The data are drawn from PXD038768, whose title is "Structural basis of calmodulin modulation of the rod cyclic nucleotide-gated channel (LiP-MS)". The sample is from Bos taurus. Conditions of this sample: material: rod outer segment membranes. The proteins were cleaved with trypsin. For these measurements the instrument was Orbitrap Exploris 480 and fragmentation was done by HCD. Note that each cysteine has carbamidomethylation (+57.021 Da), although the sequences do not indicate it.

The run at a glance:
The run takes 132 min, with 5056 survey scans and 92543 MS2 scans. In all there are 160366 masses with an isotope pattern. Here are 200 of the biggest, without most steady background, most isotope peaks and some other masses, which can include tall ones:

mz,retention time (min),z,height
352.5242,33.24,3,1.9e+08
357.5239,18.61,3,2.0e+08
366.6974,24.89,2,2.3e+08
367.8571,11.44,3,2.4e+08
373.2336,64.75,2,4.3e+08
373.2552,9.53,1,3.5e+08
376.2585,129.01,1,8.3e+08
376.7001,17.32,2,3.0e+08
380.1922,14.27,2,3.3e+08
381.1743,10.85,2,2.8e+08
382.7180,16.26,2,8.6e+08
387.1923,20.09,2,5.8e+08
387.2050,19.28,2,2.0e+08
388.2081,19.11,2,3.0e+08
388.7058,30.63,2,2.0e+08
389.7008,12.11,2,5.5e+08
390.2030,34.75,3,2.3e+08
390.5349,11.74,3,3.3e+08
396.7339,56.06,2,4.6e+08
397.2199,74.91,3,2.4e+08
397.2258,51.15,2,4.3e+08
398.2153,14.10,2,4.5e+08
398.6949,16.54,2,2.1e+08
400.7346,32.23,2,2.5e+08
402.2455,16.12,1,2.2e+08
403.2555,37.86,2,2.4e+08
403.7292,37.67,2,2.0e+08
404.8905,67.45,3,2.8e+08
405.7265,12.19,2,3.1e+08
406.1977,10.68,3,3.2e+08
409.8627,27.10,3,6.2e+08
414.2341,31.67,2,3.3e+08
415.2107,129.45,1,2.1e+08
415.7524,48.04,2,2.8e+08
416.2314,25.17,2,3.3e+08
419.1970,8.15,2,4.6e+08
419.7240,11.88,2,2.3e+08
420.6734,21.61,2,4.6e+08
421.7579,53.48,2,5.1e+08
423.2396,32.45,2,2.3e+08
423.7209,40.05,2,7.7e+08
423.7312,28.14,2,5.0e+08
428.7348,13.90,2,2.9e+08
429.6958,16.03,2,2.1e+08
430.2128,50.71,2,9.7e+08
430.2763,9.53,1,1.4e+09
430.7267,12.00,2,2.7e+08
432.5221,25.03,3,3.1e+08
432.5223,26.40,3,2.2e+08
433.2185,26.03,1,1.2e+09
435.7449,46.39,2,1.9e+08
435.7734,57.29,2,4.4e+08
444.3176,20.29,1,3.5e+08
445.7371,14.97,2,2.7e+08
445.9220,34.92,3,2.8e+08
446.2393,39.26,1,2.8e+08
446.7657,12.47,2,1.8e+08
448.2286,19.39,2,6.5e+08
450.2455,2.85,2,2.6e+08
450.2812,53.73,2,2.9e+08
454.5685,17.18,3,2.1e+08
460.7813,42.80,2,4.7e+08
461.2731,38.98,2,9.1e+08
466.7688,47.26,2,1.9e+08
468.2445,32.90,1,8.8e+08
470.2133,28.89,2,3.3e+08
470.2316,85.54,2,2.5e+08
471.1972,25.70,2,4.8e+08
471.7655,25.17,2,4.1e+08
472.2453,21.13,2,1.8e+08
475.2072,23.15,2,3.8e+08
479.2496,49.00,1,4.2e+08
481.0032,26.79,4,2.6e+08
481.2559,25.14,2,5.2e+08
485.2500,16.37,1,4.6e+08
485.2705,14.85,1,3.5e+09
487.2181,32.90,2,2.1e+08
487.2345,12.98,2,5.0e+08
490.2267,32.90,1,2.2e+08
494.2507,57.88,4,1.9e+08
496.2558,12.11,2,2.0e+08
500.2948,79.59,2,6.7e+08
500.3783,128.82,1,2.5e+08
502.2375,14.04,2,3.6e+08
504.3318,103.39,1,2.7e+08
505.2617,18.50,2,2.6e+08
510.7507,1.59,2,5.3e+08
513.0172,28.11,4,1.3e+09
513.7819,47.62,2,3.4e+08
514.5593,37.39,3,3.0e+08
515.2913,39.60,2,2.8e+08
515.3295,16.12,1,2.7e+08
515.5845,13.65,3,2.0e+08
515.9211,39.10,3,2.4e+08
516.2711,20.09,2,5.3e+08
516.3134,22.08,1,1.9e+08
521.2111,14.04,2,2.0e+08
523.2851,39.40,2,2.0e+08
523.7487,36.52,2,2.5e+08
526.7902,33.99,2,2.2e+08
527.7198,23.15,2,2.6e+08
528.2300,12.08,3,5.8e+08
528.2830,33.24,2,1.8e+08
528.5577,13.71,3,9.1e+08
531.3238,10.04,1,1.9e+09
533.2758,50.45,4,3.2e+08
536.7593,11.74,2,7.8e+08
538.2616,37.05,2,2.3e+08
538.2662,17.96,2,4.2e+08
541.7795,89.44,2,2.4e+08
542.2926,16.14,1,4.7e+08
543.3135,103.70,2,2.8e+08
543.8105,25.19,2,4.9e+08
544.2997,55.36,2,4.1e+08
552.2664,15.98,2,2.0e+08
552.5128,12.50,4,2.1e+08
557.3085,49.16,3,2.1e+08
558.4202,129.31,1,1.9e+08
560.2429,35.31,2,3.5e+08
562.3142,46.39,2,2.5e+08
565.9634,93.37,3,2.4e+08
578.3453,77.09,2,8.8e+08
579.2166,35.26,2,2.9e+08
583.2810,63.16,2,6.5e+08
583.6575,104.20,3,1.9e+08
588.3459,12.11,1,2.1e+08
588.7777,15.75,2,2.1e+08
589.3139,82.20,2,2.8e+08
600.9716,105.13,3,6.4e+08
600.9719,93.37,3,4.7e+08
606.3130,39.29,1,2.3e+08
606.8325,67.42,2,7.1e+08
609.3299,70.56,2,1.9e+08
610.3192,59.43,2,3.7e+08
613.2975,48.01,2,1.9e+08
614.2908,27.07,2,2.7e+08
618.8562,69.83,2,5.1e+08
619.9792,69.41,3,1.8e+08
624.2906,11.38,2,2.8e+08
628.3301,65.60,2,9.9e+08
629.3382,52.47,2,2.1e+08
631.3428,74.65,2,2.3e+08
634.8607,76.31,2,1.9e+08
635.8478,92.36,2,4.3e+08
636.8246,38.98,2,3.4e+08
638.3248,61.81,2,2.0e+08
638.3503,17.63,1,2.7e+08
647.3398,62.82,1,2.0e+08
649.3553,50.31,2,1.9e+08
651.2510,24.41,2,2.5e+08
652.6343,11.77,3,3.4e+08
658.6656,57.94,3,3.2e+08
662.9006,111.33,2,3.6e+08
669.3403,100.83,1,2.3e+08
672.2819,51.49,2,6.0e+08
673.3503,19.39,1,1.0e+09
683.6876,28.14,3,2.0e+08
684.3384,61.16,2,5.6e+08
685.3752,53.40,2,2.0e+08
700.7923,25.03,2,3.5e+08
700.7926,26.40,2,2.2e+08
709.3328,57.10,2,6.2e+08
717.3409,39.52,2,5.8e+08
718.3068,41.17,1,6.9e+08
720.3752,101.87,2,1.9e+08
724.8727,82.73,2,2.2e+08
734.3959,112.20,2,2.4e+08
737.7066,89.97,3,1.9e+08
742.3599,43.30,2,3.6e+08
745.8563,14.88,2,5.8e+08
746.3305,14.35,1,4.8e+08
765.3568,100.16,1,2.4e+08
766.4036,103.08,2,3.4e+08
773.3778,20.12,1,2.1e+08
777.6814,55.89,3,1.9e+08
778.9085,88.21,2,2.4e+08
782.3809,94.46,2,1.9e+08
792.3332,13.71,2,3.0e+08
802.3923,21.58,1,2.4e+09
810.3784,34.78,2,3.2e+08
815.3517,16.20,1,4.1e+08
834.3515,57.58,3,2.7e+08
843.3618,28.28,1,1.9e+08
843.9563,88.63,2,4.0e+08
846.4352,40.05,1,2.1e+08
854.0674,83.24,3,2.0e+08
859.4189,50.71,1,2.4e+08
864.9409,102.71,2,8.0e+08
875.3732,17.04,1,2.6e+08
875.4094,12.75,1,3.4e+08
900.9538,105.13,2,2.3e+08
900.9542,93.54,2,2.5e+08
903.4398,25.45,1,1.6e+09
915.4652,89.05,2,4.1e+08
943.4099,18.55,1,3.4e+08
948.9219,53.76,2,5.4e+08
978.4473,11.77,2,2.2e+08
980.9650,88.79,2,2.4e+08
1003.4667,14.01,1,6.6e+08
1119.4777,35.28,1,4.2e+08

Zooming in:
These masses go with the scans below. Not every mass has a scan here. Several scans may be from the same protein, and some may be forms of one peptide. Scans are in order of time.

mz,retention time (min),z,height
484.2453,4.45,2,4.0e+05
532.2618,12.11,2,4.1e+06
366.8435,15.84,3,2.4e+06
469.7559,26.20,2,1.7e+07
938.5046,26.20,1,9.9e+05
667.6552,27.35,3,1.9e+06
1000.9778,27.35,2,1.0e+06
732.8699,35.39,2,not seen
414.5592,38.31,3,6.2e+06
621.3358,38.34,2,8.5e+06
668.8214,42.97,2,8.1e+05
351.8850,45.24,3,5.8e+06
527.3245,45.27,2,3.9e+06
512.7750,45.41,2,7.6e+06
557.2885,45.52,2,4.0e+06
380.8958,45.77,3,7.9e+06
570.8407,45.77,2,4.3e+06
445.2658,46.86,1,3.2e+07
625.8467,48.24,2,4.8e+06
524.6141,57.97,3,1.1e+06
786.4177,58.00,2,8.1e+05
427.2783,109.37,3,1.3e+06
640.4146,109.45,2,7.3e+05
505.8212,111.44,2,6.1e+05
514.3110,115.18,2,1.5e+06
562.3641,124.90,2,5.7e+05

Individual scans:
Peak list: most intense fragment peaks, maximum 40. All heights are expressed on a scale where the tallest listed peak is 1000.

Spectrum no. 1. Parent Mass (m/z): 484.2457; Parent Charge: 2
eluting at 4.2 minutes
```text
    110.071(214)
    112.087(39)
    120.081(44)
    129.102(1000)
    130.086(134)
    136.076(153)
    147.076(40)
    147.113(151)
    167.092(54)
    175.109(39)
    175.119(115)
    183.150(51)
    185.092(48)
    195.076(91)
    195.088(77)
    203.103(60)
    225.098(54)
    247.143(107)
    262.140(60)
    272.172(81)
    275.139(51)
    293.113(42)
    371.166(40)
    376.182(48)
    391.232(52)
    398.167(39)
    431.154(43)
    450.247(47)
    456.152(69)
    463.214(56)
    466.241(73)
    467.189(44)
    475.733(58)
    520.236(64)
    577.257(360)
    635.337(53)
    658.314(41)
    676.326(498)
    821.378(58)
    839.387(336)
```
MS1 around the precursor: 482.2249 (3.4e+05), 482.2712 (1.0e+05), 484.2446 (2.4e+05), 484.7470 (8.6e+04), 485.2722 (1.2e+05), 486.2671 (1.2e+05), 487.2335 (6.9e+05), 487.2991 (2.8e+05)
Annotation: [(147.113, "y1"), (262.140, "y2"), (376.182, "y3"), (463.214, "y4"), (520.236, "y5"), (577.257, "y6"), (676.326, "y7"), (839.387, "y8"), (391.232, "b3"), (821.378, "b8"), (129.102, "y1-18"), (130.086, "y1-17"), (658.314, "y7-18"), (275.139, "b2-17"), (475.733, "prec-17^2"), (136.076, "imm(Y)")]
Hits:
1) KYVGGSNDK, probability 99%
From: Heme-binding protein 1 (HEBP1, Q148C9)

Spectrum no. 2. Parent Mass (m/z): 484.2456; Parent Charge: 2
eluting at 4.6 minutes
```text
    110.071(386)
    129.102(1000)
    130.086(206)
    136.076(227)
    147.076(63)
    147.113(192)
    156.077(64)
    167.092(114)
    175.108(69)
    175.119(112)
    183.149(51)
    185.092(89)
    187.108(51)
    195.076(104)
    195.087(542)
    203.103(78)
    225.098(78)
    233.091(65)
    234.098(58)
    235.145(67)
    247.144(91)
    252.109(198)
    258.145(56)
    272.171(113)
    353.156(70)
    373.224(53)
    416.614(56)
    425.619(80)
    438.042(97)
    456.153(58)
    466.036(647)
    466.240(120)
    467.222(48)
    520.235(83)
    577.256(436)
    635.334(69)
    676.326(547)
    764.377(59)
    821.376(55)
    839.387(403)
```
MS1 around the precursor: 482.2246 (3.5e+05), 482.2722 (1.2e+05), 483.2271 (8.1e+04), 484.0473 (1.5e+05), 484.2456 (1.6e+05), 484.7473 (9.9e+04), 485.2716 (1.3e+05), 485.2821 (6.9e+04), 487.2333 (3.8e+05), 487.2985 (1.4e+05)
The same precursor as scan 1 and at about the same time. The peaks in common include scan 1's b8, y1, y5, y6, y7 and y8.
Annotation: [(147.113, "y1"), (520.235, "y5"), (577.256, "y6"), (676.326, "y7"), (839.387, "y8"), (821.376, "b8"), (129.102, "y1-18"), (130.086, "y1-17"), (252.109, "y5-17^2"), (373.224, "b3-18"), (136.076, "imm(Y)")]
Hits:
1) KYVGGSNDK, probability 99%
From: Heme-binding protein 1 (HEBP1, Q148C9)

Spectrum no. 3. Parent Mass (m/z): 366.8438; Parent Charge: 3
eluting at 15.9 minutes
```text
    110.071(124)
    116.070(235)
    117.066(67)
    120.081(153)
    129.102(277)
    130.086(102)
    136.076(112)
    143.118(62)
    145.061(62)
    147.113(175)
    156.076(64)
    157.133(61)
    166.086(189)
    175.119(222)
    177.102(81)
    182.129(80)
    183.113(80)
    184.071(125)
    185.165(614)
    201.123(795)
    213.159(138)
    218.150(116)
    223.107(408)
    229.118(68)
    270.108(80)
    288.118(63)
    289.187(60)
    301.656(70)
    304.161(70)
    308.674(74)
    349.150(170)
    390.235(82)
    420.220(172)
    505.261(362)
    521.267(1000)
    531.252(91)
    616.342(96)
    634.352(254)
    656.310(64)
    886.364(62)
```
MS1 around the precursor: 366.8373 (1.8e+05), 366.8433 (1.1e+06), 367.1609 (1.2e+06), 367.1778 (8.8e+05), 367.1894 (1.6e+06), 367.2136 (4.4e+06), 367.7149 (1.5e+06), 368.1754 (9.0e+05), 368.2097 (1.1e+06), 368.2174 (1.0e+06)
Annotation: [(175.119, "y1"), (304.161, "y2"), (656.310, "y5"), (886.364, "y7"), (213.159, "b2"), (185.165, "a2"), (110.071, "imm(H)")]
Hits:
1) VLDDTNHER, probability 60%
From: 2',3'-cyclic-nucleotide 3'-phosphodiesterase (CNP, P06623), if the peptide is right

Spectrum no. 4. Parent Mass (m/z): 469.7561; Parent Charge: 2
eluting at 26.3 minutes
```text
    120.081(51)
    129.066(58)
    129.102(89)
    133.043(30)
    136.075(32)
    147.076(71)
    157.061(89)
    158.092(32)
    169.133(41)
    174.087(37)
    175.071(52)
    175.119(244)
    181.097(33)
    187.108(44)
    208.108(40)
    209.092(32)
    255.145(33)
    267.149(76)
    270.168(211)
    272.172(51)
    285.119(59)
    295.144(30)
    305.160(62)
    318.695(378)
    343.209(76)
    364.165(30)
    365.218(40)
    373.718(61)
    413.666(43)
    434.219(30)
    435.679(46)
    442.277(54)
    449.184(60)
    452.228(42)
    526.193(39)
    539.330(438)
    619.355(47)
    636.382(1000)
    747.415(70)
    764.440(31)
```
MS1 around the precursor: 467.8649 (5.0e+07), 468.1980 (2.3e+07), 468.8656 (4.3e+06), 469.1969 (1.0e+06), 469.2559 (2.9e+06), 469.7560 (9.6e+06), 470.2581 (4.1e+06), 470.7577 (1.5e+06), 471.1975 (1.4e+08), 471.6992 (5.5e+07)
Annotation: [(175.119, "y1"), (272.172, "y2"), (343.209, "y3"), (442.277, "y4"), (539.330, "y5"), (270.168, "y5^2"), (636.382, "y6"), (318.695, "y6^2"), (764.440, "y7"), (175.071, "b2"), (158.092, "y1-17"), (255.145, "y2-17"), (619.355, "y6-17"), (747.415, "y7-17"), (157.061, "b2-18"), (285.119, "b3-18"), (147.076, "a2"), (365.218, "PPVA internal")]
Hits:
1) SSQPPVAPR, probability 99%
From: Ankyrin repeat domain 33B (ANKRD33B, E1BQ20)

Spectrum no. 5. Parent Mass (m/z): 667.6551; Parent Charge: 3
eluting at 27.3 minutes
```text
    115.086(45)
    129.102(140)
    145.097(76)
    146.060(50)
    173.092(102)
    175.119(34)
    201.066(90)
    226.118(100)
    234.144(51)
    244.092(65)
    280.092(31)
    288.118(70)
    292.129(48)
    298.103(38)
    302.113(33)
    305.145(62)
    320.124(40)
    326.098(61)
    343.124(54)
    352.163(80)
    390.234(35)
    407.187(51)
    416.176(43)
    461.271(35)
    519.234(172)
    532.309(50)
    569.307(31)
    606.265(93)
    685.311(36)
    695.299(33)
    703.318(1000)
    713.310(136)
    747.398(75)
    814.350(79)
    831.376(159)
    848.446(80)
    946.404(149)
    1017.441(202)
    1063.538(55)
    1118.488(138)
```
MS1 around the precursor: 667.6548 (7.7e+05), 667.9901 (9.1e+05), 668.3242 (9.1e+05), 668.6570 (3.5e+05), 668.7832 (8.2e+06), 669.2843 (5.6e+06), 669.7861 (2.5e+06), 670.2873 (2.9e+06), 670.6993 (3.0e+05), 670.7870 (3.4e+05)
Annotation: [(234.144, "y2"), (390.234, "y4"), (461.271, "y5"), (532.309, "y6"), (747.398, "y8"), (848.446, "y9"), (1063.538, "y11"), (713.310, "b7"), (129.102, "y1-18"), (226.118, "b2-18"), (695.299, "b7-18"), (685.311, "a7")]
Hits:
1) DKGEGPEPQSQTSQAAGVSK, probability 90%
From: Ankyrin repeat domain 33B (ANKRD33B, E1BQ20)

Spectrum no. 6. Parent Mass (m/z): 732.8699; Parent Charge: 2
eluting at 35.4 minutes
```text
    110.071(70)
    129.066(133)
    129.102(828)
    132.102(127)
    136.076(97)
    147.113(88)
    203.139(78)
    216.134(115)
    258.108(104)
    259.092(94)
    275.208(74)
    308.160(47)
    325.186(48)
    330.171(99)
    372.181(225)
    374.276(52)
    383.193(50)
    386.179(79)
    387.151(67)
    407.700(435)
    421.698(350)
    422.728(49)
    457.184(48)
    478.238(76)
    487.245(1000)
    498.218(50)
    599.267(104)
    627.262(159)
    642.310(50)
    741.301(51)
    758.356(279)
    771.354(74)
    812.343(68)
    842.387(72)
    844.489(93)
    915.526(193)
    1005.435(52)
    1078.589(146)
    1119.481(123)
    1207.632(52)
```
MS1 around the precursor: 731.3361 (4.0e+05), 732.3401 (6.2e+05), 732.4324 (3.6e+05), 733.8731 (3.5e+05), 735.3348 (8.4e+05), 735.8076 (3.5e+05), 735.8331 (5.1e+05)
Annotation: [(147.113, "y1"), (275.208, "y2"), (374.276, "y3"), (844.489, "y7"), (915.526, "y8"), (1078.589, "y9"), (1207.632, "y10"), (129.066, "b2"), (258.108, "b3"), (387.151, "b4"), (129.102, "y1-18"), (136.076, "imm(Y)")]
Hits:
1) GAEEYAQQDVVKK, probability 99%
From: 2',3'-cyclic-nucleotide 3'-phosphodiesterase (CNP, P06623)

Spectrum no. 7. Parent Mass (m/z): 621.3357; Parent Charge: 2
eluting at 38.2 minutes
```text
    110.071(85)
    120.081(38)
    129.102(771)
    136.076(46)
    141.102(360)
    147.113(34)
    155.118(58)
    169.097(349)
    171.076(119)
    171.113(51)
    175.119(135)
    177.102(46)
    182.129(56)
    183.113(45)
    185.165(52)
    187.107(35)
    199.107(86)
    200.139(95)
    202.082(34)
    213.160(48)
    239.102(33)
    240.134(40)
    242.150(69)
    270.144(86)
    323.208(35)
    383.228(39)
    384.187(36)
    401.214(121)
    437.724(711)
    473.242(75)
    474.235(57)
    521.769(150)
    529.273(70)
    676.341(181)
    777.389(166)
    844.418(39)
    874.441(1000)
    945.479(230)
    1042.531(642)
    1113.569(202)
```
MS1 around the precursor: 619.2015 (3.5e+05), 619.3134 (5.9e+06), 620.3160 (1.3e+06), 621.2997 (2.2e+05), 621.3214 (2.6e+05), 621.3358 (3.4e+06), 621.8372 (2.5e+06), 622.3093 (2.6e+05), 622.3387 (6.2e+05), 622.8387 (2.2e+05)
Annotation: [(175.119, "y1"), (401.214, "y3"), (529.273, "y4"), (676.341, "y5"), (777.389, "y6"), (874.441, "y7"), (437.724, "y7^2"), (945.479, "y8"), (473.242, "y8^2"), (1042.531, "y9"), (521.769, "y9^2"), (1113.569, "y10"), (200.139, "b2"), (384.187, "y3-17"), (182.129, "b2-18"), (183.113, "b2-17"), (141.102, "AP-28 internal"), (169.097, "AP internal"), (171.113, "PT-28 internal"), (199.107, "PT internal"), (240.134, "APA internal"), (270.144, "APT internal"), (474.235, "PTFQ internal"), (120.081, "imm(F)")]
Hits:
1) KAPAPTFQPER, probability 99%
From: Ankyrin repeat domain 33B (ANKRD33B, E1BQ20)

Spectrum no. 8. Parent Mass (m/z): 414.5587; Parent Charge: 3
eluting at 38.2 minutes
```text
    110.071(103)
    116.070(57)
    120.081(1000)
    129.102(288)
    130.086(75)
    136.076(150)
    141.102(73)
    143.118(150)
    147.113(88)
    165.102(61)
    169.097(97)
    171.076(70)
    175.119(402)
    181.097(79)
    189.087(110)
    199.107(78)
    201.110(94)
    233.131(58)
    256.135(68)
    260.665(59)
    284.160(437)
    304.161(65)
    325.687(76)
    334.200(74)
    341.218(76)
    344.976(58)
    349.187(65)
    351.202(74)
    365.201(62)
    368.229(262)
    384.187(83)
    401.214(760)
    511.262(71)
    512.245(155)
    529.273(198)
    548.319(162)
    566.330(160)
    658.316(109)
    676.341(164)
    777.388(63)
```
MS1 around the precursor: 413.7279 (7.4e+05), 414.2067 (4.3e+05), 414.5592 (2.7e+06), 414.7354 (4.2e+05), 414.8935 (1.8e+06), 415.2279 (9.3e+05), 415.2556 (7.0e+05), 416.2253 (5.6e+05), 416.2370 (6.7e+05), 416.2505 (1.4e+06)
The same neutral mass as scan 7, at another charge and at about the same time. Recurring here: that scan's y1, y3, y4, y5 and y6.
Annotation: [(175.119, "y1"), (304.161, "y2"), (401.214, "y3"), (201.110, "y3^2"), (529.273, "y4"), (676.341, "y5"), (777.388, "y6"), (368.229, "b4"), (566.330, "b6"), (384.187, "y3-17"), (511.262, "y4-18"), (512.245, "y4-17"), (256.135, "y4-18^2"), (351.202, "b4-17"), (548.319, "b6-18"), (141.102, "AP-28 internal"), (169.097, "AP internal"), (181.097, "PT-18 internal"), (199.107, "PT internal"), (120.081, "imm(F)")]
Hits:
1) KAPAPTFQPER, probability 99%
From: Ankyrin repeat domain 33B (ANKRD33B, E1BQ20)

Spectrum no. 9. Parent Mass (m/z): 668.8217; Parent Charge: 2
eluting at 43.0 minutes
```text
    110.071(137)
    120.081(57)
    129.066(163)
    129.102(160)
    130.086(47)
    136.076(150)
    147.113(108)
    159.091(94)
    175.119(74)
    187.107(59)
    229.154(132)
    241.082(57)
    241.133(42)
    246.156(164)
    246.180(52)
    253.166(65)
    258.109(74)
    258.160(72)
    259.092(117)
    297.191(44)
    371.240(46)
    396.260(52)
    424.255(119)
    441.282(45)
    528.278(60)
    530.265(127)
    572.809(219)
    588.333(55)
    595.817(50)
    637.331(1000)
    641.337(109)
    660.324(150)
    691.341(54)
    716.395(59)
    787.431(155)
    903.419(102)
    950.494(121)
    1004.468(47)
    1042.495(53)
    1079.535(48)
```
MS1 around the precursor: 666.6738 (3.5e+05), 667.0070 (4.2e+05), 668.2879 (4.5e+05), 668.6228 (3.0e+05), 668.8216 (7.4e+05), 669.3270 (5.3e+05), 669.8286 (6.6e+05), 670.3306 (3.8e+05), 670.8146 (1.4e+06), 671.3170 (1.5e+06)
Against scan 6, this peptide measures about 128.10 Da lighter. Shared peaks include that scan's b2, b3 and y1. Shifted by that mass: that scan's y3 to 246.180 (y2 here), y7 to 716.395 (y6 here), y8 to 787.431 (y7 here), y9 to 950.494 (y8 here), y10 to 1079.535 (y9 here).
Annotation: [(147.113, "y1"), (246.180, "y2"), (588.333, "y5"), (716.395, "y6"), (787.431, "y7"), (950.494, "y8"), (1079.535, "y9"), (129.066, "b2"), (258.109, "b3"), (129.102, "y1-18"), (130.086, "y1-17"), (229.154, "y2-17"), (136.076, "imm(Y)")]
Hits:
1) GAEEYAQQDVVK, probability 99%
From: 2',3'-cyclic-nucleotide 3'-phosphodiesterase (CNP, P06623)

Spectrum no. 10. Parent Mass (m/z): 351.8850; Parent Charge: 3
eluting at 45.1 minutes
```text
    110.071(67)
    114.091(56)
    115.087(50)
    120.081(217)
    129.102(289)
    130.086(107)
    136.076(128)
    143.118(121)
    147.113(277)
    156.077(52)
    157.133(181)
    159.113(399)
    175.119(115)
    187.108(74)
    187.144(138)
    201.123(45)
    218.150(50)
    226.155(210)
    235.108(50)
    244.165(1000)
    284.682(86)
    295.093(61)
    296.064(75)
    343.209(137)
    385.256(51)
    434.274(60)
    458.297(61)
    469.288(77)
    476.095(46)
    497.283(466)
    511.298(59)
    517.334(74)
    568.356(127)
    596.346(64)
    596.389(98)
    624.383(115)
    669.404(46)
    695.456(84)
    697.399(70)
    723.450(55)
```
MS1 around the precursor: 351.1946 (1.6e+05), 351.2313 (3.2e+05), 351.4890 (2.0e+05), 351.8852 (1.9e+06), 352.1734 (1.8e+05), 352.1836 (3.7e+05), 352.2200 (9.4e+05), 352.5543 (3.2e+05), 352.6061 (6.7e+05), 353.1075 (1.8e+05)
Annotation: [(147.113, "y1"), (244.165, "y2"), (458.297, "y4"), (434.274, "y8^2"), (187.108, "b2"), (343.209, "b3"), (497.283, "b5"), (596.346, "b6"), (697.399, "b7"), (129.102, "y1-18"), (130.086, "y1-17"), (226.155, "y2-18"), (159.113, "a2"), (469.288, "a5"), (568.356, "a6"), (669.404, "a7"), (201.123, "VT internal")]
Hits:
1) SVRPGVTIPK, probability 99%
From: Ankyrin repeat domain 33B (ANKRD33B, E1BQ20)

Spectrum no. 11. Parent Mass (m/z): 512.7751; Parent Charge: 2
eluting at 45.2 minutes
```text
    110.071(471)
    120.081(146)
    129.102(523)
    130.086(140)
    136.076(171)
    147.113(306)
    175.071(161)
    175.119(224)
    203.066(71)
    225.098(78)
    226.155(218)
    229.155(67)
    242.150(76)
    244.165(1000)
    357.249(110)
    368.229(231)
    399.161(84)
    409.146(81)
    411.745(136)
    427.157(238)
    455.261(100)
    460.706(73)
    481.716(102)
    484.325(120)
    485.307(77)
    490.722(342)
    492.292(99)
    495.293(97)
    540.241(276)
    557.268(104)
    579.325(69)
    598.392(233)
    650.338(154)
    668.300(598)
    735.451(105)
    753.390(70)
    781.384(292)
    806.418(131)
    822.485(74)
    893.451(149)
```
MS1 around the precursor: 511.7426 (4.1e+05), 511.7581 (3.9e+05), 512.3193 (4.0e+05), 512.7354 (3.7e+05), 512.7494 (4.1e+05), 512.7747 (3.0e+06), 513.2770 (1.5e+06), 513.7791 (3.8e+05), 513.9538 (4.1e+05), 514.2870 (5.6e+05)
Annotation: [(147.113, "y1"), (244.165, "y2"), (357.249, "y3"), (485.307, "y4"), (598.392, "y5"), (735.451, "y6"), (368.229, "y6^2"), (822.485, "y7"), (411.745, "y7^2"), (455.261, "y8^2"), (203.066, "b2"), (427.157, "b4"), (540.241, "b5"), (668.300, "b6"), (781.384, "b7"), (129.102, "y1-18"), (130.086, "y1-17"), (226.155, "y2-18"), (409.146, "b4-18"), (175.071, "a2"), (399.161, "a4"), (753.390, "a7"), (225.098, "SH internal"), (242.150, "LQ internal"), (492.292, "HLQL internal"), (110.071, "imm(H)")]
Hits:
1) DSSHLQLPK, probability 99%
From: Ankyrin repeat domain 33B (ANKRD33B, E1BQ20)

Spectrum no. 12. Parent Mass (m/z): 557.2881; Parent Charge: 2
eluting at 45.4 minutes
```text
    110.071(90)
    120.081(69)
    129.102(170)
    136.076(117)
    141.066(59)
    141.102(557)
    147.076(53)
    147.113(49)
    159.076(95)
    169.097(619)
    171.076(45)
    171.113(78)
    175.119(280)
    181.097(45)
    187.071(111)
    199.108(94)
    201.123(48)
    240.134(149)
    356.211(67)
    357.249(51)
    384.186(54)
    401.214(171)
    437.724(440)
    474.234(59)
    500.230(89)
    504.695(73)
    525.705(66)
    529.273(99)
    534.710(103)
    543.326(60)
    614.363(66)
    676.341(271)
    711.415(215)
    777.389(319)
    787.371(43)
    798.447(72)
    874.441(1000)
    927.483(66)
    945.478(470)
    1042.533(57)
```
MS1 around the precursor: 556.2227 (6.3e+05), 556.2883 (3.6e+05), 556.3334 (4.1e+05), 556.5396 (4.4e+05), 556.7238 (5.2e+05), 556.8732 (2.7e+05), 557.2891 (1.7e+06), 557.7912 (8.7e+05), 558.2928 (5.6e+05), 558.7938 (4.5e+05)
Compared with scan 8, the neutral mass is about 128.09 Da lighter. The peaks in common include that scan's y1, y3, y4, y5 and y6. Shifted by that mass: that scan's b4 to 240.134 (b3 here).
Annotation: [(175.119, "y1"), (401.214, "y3"), (529.273, "y4"), (676.341, "y5"), (777.389, "y6"), (874.441, "y7"), (437.724, "y7^2"), (945.478, "y8"), (1042.533, "y9"), (169.097, "b2"), (240.134, "b3"), (384.186, "y3-17"), (141.102, "a2"), (171.113, "PT-28 internal"), (181.097, "PT-18 internal"), (199.108, "PT internal"), (474.234, "PTFQ internal"), (120.081, "imm(F)")]
Hits:
1) APAPTFQPER, probability 99%
From: Ankyrin repeat domain 33B (ANKRD33B, E1BQ20)

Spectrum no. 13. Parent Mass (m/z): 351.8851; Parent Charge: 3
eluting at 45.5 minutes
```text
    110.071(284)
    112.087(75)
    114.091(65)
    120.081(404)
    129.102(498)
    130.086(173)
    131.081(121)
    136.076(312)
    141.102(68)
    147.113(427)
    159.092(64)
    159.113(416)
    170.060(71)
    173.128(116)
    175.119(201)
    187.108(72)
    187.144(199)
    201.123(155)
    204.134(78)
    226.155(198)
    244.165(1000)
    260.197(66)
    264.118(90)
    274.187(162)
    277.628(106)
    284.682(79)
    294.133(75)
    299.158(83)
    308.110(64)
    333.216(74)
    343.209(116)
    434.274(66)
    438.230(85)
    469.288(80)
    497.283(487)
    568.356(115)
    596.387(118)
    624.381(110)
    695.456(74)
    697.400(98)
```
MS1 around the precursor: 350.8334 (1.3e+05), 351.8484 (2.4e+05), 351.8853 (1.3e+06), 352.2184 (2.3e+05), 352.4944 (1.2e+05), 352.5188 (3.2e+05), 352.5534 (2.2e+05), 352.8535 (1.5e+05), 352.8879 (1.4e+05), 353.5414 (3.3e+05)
The same precursor as scan 10 and at about the same time. Recurring here: that scan's b2, b3, b5, b7, y1, y2 and y8^2.
Annotation: [(147.113, "y1"), (244.165, "y2"), (434.274, "y8^2"), (187.108, "b2"), (343.209, "b3"), (497.283, "b5"), (697.400, "b7"), (129.102, "y1-18"), (130.086, "y1-17"), (226.155, "y2-18"), (159.113, "a2"), (469.288, "a5"), (173.128, "VT-28 internal"), (201.123, "VT internal"), (112.087, "imm(R-17)")]
Hits:
1) SVRPGVTIPK, probability 99%
From: Ankyrin repeat domain 33B (ANKRD33B, E1BQ20)

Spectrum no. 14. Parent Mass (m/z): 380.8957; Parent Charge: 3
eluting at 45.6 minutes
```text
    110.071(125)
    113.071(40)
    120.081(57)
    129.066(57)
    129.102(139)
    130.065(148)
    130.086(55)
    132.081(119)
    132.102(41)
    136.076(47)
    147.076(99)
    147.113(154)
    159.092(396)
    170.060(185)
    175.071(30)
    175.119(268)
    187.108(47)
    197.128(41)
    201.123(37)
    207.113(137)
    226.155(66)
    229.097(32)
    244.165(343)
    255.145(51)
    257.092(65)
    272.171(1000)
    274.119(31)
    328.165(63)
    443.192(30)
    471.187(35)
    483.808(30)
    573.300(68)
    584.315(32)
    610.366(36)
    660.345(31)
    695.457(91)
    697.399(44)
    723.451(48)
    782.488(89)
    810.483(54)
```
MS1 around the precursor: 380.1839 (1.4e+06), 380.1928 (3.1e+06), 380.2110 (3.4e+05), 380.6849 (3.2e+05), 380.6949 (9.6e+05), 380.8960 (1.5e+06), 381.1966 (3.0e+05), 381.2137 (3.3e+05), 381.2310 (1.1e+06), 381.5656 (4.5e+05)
Against scan 13, the neutral mass is about 87.03 Da heavier. Recurring here: that scan's y1 and y2. Shifted by that mass: scan 13's b5 to 584.315 (b6 here).
Annotation: [(147.113, "y1"), (244.165, "y2"), (483.808, "y9^2"), (175.071, "b2"), (584.315, "b6"), (129.102, "y1-18"), (130.086, "y1-17"), (226.155, "y2-18"), (207.113, "b4-17^2"), (255.145, "b5-18^2"), (147.076, "a2")]
Hits:
1) SSVRPGVTIPK, probability 90%
From: Ankyrin repeat domain 33B (ANKRD33B, E1BQ20)

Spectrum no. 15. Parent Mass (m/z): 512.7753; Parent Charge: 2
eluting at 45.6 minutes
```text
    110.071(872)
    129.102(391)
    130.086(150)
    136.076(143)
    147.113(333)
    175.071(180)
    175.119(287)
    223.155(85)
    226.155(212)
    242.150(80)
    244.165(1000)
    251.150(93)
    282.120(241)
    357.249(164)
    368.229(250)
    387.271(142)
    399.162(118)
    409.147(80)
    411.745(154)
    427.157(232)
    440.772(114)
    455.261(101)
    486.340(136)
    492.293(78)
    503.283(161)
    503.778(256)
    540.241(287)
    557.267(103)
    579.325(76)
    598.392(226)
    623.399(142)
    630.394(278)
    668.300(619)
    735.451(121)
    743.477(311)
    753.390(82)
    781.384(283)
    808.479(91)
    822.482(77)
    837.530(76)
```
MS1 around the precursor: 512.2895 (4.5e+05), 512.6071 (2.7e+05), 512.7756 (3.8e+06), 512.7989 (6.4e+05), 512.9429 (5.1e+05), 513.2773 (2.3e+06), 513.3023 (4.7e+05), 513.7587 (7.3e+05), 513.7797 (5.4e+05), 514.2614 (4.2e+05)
The same precursor as scan 11 and at about the same time. The peaks in common include scan 11's y2, y3, y5, y6, y6^2, y7, y7^2 and y8^2.
Annotation: [(147.113, "y1"), (244.165, "y2"), (357.249, "y3"), (598.392, "y5"), (735.451, "y6"), (368.229, "y6^2"), (822.482, "y7"), (411.745, "y7^2"), (455.261, "y8^2"), (427.157, "b4"), (540.241, "b5"), (668.300, "b6"), (781.384, "b7"), (129.102, "y1-18"), (130.086, "y1-17"), (226.155, "y2-18"), (409.147, "b4-18"), (175.071, "a2"), (399.162, "a4"), (753.390, "a7"), (223.155, "HL-28 internal"), (242.150, "LQ internal"), (251.150, "HL internal"), (492.293, "HLQL internal"), (110.071, "imm(H)")]
Hits:
1) DSSHLQLPK, probability 99%
From: Ankyrin repeat domain 33B (ANKRD33B, E1BQ20)

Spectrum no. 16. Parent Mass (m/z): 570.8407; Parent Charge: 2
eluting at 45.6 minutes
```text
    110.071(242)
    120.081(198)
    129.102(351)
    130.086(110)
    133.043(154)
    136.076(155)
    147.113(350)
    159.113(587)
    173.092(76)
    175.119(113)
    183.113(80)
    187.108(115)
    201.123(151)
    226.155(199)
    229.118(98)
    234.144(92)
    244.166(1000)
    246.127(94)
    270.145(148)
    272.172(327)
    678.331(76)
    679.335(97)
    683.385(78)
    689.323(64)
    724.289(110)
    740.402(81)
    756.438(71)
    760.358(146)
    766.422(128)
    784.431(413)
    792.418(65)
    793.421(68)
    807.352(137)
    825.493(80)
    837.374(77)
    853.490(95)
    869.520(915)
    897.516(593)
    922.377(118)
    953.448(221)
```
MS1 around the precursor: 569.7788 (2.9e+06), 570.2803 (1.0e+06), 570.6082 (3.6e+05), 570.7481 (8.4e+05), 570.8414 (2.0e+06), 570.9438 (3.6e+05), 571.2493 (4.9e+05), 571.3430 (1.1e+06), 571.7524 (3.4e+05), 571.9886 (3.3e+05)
Against scan 13, this peptide measures about 87.03 Da heavier. Shared peaks include scan 13's y1 and y2. Moved by the same mass: that scan's b7 to 784.431 (b8 here).
Annotation: [(147.113, "y1"), (244.166, "y2"), (683.385, "b7"), (784.431, "b8"), (897.516, "b9"), (129.102, "y1-18"), (130.086, "y1-17"), (226.155, "y2-18"), (766.422, "b8-18"), (756.438, "a8"), (869.520, "a9")]
Hits:
1) SSVRPGVTIPK, probability 90%
From: Ankyrin repeat domain 33B (ANKRD33B, E1BQ20)

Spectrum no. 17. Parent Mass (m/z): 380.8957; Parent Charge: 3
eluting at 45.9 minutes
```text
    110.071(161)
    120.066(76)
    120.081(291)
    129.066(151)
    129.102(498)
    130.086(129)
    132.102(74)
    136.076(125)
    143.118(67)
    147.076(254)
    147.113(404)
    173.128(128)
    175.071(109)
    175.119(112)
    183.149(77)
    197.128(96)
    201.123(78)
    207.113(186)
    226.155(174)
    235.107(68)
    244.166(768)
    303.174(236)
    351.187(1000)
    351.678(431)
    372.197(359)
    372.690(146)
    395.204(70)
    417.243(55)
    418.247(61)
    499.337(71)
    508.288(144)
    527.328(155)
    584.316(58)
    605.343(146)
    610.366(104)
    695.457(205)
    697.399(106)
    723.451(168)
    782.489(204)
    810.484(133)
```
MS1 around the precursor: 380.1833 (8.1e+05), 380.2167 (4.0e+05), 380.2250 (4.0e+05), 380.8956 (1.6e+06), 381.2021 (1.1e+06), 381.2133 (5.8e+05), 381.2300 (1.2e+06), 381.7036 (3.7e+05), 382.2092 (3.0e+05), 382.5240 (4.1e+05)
The same precursor as scan 14 and at about the same time. Recurring here: scan 14's b2, b6, y1 and y2.
Annotation: [(147.113, "y1"), (244.166, "y2"), (527.328, "y10^2"), (175.071, "b2"), (584.316, "b6"), (129.102, "y1-18"), (130.086, "y1-17"), (226.155, "y2-18"), (207.113, "b4-17^2"), (147.076, "a2")]
Hits:
1) SSVRPGVTIPK, probability 99%
From: Ankyrin repeat domain 33B (ANKRD33B, E1BQ20)

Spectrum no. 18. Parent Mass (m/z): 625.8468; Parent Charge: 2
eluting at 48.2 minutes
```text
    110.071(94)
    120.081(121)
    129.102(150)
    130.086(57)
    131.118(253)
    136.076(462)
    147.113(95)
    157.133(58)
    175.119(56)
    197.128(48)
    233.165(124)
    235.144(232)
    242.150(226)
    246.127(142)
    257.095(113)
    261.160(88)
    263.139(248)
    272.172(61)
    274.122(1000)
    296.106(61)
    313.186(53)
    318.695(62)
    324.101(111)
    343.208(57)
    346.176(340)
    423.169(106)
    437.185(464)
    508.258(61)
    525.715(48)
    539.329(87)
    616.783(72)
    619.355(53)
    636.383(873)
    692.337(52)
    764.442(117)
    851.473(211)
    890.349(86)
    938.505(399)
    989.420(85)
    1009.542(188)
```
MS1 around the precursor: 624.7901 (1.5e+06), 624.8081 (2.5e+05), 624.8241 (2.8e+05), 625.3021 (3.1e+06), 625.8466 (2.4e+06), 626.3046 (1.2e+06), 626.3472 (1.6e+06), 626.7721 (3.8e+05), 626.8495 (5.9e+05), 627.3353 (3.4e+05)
Relative to scan 4, this peptide measures about 312.18 Da heavier. Recurring here: that scan's y1, y2, y3, y5, y6, y6^2 and y7.
Annotation: [(175.119, "y1"), (272.172, "y2"), (343.208, "y3"), (539.329, "y5"), (636.383, "y6"), (318.695, "y6^2"), (764.442, "y7"), (851.473, "y8"), (938.505, "y9"), (1009.542, "y10"), (242.150, "b3"), (313.186, "b4"), (619.355, "y6-17")]
Hits:
1) AGLASSQPPVAPR, probability 99%
From: Ankyrin repeat domain 33B (ANKRD33B, E1BQ20)

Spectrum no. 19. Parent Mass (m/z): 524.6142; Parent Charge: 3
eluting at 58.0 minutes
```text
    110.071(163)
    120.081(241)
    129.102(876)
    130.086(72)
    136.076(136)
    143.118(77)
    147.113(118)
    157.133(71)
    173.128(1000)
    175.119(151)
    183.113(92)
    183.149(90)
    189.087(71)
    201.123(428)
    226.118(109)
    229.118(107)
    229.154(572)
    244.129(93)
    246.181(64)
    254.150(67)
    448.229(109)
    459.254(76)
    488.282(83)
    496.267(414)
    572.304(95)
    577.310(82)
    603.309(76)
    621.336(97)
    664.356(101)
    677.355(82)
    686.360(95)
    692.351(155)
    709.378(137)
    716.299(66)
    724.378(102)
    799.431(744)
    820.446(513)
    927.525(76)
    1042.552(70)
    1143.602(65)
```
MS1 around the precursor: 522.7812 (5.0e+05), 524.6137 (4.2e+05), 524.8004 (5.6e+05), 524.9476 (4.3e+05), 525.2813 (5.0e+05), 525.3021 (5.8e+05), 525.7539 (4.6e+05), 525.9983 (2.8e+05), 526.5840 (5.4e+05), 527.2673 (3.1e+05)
Annotation: [(175.119, "y1"), (488.282, "y4"), (603.309, "y5"), (799.431, "y7"), (927.525, "y8"), (1042.552, "y9"), (1143.602, "y10"), (572.304, "y10^2"), (686.360, "y12^2"), (201.123, "b2"), (677.355, "y12-18^2"), (183.113, "b2-18"), (173.128, "a2")]
Hits:
1) TVEVTDKPVDEALR, probability 99%
From: Heme-binding protein 1 (HEBP1, Q148C9)

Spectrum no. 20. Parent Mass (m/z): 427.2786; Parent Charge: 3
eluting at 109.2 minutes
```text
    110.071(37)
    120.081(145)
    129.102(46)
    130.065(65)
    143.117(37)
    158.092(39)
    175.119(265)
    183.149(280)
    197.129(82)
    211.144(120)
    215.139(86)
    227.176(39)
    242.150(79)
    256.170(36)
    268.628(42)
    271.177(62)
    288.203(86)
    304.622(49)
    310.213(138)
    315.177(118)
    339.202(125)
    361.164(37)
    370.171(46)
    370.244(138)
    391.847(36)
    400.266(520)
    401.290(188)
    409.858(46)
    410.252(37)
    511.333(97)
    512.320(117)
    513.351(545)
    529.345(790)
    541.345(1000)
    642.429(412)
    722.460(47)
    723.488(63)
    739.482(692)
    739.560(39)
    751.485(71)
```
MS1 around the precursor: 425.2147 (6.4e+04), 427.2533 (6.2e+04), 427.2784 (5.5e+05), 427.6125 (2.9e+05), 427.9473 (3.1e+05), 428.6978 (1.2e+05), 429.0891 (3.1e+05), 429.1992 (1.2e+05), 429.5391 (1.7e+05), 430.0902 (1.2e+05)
Annotation: [(175.119, "y1"), (288.203, "y2"), (401.290, "y3"), (529.345, "y4"), (642.429, "y5"), (739.482, "y6"), (370.244, "y6^2"), (315.177, "b3"), (158.092, "b3^2"), (541.345, "b5"), (271.177, "b5^2"), (751.485, "b7"), (511.333, "y4-18"), (512.320, "y4-17"), (722.460, "y6-17"), (410.252, "b4-18"), (513.351, "a5"), (723.488, "a7"), (183.149, "LP-28 internal"), (211.144, "LP internal"), (227.176, "LL internal"), (242.150, "LQ internal"), (339.202, "PLQ internal")]
Hits:
1) RASLLPLQLLR, probability 99%
From: Ankyrin repeat domain 33B (ANKRD33B, E1BQ20)

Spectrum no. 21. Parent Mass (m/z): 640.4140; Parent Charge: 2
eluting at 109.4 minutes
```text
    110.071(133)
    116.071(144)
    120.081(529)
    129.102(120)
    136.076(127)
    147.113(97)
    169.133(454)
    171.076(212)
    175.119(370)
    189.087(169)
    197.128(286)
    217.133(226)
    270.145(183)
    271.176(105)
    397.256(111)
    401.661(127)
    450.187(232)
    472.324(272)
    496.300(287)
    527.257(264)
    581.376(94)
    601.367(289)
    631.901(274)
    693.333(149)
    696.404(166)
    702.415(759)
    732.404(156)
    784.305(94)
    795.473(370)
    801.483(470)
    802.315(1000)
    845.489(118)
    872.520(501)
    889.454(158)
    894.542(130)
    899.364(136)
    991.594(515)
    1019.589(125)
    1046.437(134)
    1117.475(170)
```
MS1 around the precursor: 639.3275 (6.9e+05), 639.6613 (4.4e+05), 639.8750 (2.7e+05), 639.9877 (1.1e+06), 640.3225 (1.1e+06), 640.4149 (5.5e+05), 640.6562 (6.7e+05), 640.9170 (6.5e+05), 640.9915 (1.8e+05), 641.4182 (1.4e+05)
Annotation: [(175.119, "y1"), (271.176, "b5^2"), (631.901, "prec-17^2")]
Hits:
1) RASLLPLQLLR, probability 60%
From: Ankyrin repeat domain 33B (ANKRD33B, E1BQ20), if the peptide is right

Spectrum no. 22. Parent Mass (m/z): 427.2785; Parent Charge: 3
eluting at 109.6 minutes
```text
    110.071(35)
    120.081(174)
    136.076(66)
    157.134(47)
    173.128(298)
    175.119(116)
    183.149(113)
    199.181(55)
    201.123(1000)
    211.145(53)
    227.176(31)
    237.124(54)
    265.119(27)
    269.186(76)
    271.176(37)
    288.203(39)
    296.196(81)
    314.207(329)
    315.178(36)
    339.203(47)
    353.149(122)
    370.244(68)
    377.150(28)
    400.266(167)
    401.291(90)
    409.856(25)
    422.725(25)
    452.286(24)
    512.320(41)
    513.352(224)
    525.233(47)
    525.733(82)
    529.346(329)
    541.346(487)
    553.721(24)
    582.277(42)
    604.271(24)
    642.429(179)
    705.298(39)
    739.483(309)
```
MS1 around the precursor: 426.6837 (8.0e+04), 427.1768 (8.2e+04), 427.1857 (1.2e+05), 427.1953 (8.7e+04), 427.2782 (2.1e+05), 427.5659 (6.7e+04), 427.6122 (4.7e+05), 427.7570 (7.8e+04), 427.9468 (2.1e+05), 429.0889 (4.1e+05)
Same precursor as scan 20 and at about the same time. Shared peaks include that scan's b5^2, y1, y2, y3, y4, y5, y6 and y6^2.
Annotation: [(175.119, "y1"), (288.203, "y2"), (401.291, "y3"), (529.346, "y4"), (642.429, "y5"), (739.483, "y6"), (370.244, "y6^2"), (315.178, "b3"), (541.346, "b5"), (271.176, "b5^2"), (512.320, "y4-17"), (513.352, "a5"), (296.196, "SLL-18 internal"), (314.207, "SLL internal"), (339.203, "PLQ internal"), (452.286, "LPLQ internal")]
Hits:
1) RASLLPLQLLR, probability 99%
From: Ankyrin repeat domain 33B (ANKRD33B, E1BQ20)

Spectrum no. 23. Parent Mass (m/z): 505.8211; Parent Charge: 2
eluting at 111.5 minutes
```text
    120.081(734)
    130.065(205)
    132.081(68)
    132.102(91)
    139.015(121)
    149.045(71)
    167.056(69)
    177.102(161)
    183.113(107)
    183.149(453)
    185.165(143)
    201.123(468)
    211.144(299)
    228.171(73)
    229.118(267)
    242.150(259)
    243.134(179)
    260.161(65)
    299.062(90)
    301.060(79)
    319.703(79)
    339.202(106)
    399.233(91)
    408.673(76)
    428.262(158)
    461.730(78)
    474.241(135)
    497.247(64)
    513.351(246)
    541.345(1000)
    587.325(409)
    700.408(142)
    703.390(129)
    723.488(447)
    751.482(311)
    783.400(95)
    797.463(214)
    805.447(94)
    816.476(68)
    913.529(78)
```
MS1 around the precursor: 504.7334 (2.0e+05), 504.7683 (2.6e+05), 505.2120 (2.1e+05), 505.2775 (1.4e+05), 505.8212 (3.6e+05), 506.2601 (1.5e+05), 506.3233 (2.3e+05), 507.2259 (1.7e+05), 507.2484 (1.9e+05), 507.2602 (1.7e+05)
Compared with scan 22, this peptide measures about 269.19 Da lighter. Recurring here: that scan's b5. Shifted by that mass: that scan's y3 to 132.102 (y1 here), y4 to 260.161 (y2 here).
Annotation: [(132.102, "y1"), (260.161, "y2"), (428.262, "b4"), (541.345, "b5"), (319.703, "b6^2"), (751.482, "b7"), (242.150, "y2-18"), (243.134, "y2-17"), (513.351, "a5"), (723.488, "a7"), (339.202, "PLQ internal")]
Hits:
1) RASLLPLQL, probability 99%
From: Ankyrin repeat domain 33B (ANKRD33B, E1BQ20)

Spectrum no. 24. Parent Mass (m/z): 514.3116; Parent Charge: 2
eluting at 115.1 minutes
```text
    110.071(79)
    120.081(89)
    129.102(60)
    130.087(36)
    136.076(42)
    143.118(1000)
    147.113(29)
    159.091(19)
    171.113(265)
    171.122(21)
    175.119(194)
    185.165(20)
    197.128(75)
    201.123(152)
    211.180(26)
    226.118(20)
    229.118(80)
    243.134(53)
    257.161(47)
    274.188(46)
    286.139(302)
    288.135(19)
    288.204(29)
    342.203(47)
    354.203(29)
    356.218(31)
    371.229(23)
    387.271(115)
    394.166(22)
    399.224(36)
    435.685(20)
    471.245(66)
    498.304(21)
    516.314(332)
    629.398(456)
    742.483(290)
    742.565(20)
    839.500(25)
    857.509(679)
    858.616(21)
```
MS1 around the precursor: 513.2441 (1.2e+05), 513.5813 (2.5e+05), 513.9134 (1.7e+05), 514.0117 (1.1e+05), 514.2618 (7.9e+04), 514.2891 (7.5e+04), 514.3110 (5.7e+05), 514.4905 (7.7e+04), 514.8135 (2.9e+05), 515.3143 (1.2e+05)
Annotation: [(175.119, "y1"), (274.188, "y2"), (387.271, "y3"), (516.314, "y4"), (629.398, "y5"), (742.483, "y6"), (857.509, "y7"), (171.113, "b2"), (286.139, "b3"), (399.224, "b4"), (257.161, "y2-17"), (498.304, "y4-18"), (839.500, "y7-18"), (143.118, "a2"), (371.229, "a4"), (201.123, "ID-28 internal"), (229.118, "ID internal"), (243.134, "LE internal"), (342.203, "IDL internal"), (356.218, "LLE internal"), (471.245, "DLLE internal")]
Hits:
1) GIDLLEIVR, probability 99%
From: 2',3'-cyclic-nucleotide 3'-phosphodiesterase (CNP, P06623)

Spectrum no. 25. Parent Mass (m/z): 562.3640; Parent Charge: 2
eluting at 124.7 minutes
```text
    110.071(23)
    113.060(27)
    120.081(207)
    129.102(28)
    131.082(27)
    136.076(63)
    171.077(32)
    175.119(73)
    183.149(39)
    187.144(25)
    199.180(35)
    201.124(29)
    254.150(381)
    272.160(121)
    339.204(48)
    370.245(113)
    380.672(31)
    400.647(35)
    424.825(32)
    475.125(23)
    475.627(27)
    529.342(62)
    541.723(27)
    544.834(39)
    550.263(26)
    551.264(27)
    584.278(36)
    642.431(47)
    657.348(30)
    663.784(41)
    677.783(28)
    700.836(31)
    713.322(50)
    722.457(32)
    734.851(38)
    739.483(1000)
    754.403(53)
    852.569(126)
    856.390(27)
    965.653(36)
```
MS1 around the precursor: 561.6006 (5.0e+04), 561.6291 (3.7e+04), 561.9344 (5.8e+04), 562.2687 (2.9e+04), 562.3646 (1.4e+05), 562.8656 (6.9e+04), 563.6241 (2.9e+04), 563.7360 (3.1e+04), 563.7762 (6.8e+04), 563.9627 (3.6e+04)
Relative to scan 22, the neutral mass is about 156.10 Da lighter. Shared peaks include scan 22's y1, y4, y5, y6 and y6^2.
Annotation: [(175.119, "y1"), (529.342, "y4"), (642.431, "y5"), (739.483, "y6"), (370.245, "y6^2"), (852.569, "y7"), (965.653, "y8"), (272.160, "b3"), (722.457, "y6-17"), (254.150, "b3-18"), (131.082, "a2"), (201.124, "SL internal"), (339.204, "PLQ internal")]
Hits:
1) ASLLPLQLLR, probability 99%
From: Ankyrin repeat domain 33B (ANKRD33B, E1BQ20)

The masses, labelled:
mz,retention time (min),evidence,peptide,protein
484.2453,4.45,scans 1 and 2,KYVGGSNDK,HEBP1
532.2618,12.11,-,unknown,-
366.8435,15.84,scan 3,VLDDTNHER (uncertain),"CNP, if the peptide is right"
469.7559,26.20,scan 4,SSQPPVAPR,ANKRD33B
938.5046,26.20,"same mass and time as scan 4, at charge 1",SSQPPVAPR,ANKRD33B
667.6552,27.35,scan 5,DKGEGPEPQSQTSQAAGVSK,ANKRD33B
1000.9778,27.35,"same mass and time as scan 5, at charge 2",DKGEGPEPQSQTSQAAGVSK,ANKRD33B
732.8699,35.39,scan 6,GAEEYAQQDVVKK,CNP
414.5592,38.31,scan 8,KAPAPTFQPER,ANKRD33B
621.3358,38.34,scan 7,KAPAPTFQPER,ANKRD33B
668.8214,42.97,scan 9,GAEEYAQQDVVK,CNP
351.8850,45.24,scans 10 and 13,SVRPGVTIPK,ANKRD33B
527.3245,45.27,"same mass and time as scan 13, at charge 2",SVRPGVTIPK,ANKRD33B
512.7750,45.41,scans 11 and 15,DSSHLQLPK,ANKRD33B
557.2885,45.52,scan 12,APAPTFQPER,ANKRD33B
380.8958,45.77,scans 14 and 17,SSVRPGVTIPK,ANKRD33B
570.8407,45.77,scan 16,SSVRPGVTIPK,ANKRD33B
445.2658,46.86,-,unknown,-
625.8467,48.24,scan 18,AGLASSQPPVAPR,ANKRD33B
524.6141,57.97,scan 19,TVEVTDKPVDEALR,HEBP1
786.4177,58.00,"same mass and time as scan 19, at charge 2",TVEVTDKPVDEALR,HEBP1
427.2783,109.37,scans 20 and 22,RASLLPLQLLR,ANKRD33B
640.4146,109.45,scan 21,RASLLPLQLLR (uncertain),"ANKRD33B, if the peptide is right"
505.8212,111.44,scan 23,RASLLPLQL,ANKRD33B
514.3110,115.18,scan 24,GIDLLEIVR,CNP
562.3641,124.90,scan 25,ASLLPLQLLR,ANKRD33B

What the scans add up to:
- Scans 1, 2 and 19: 2 peptides of Heme-binding protein 1 (HEBP1, Q148C9). These scans cover residues 43-56 and 64-72 of its 191 residues.
- Scans 4, 5, 7, 8, 10, 11, 12, 13, 14, 15, 16, 17, 18, 20, 22, 23 and 25: 11 peptides of Ankyrin repeat domain 33B (ANKRD33B, E1BQ20). These scans cover residues 360-379, 385-408, 410-420, 425-435 and 443-451 of its 488 residues. Scan 21 may belong here too.
- Scans 6, 9 and 24: 3 peptides of 2',3'-cyclic-nucleotide 3'-phosphodiesterase (CNP, P06623). These scans cover residues 243-255 and 324-332 of its 400 residues. Scan 3 may belong here too.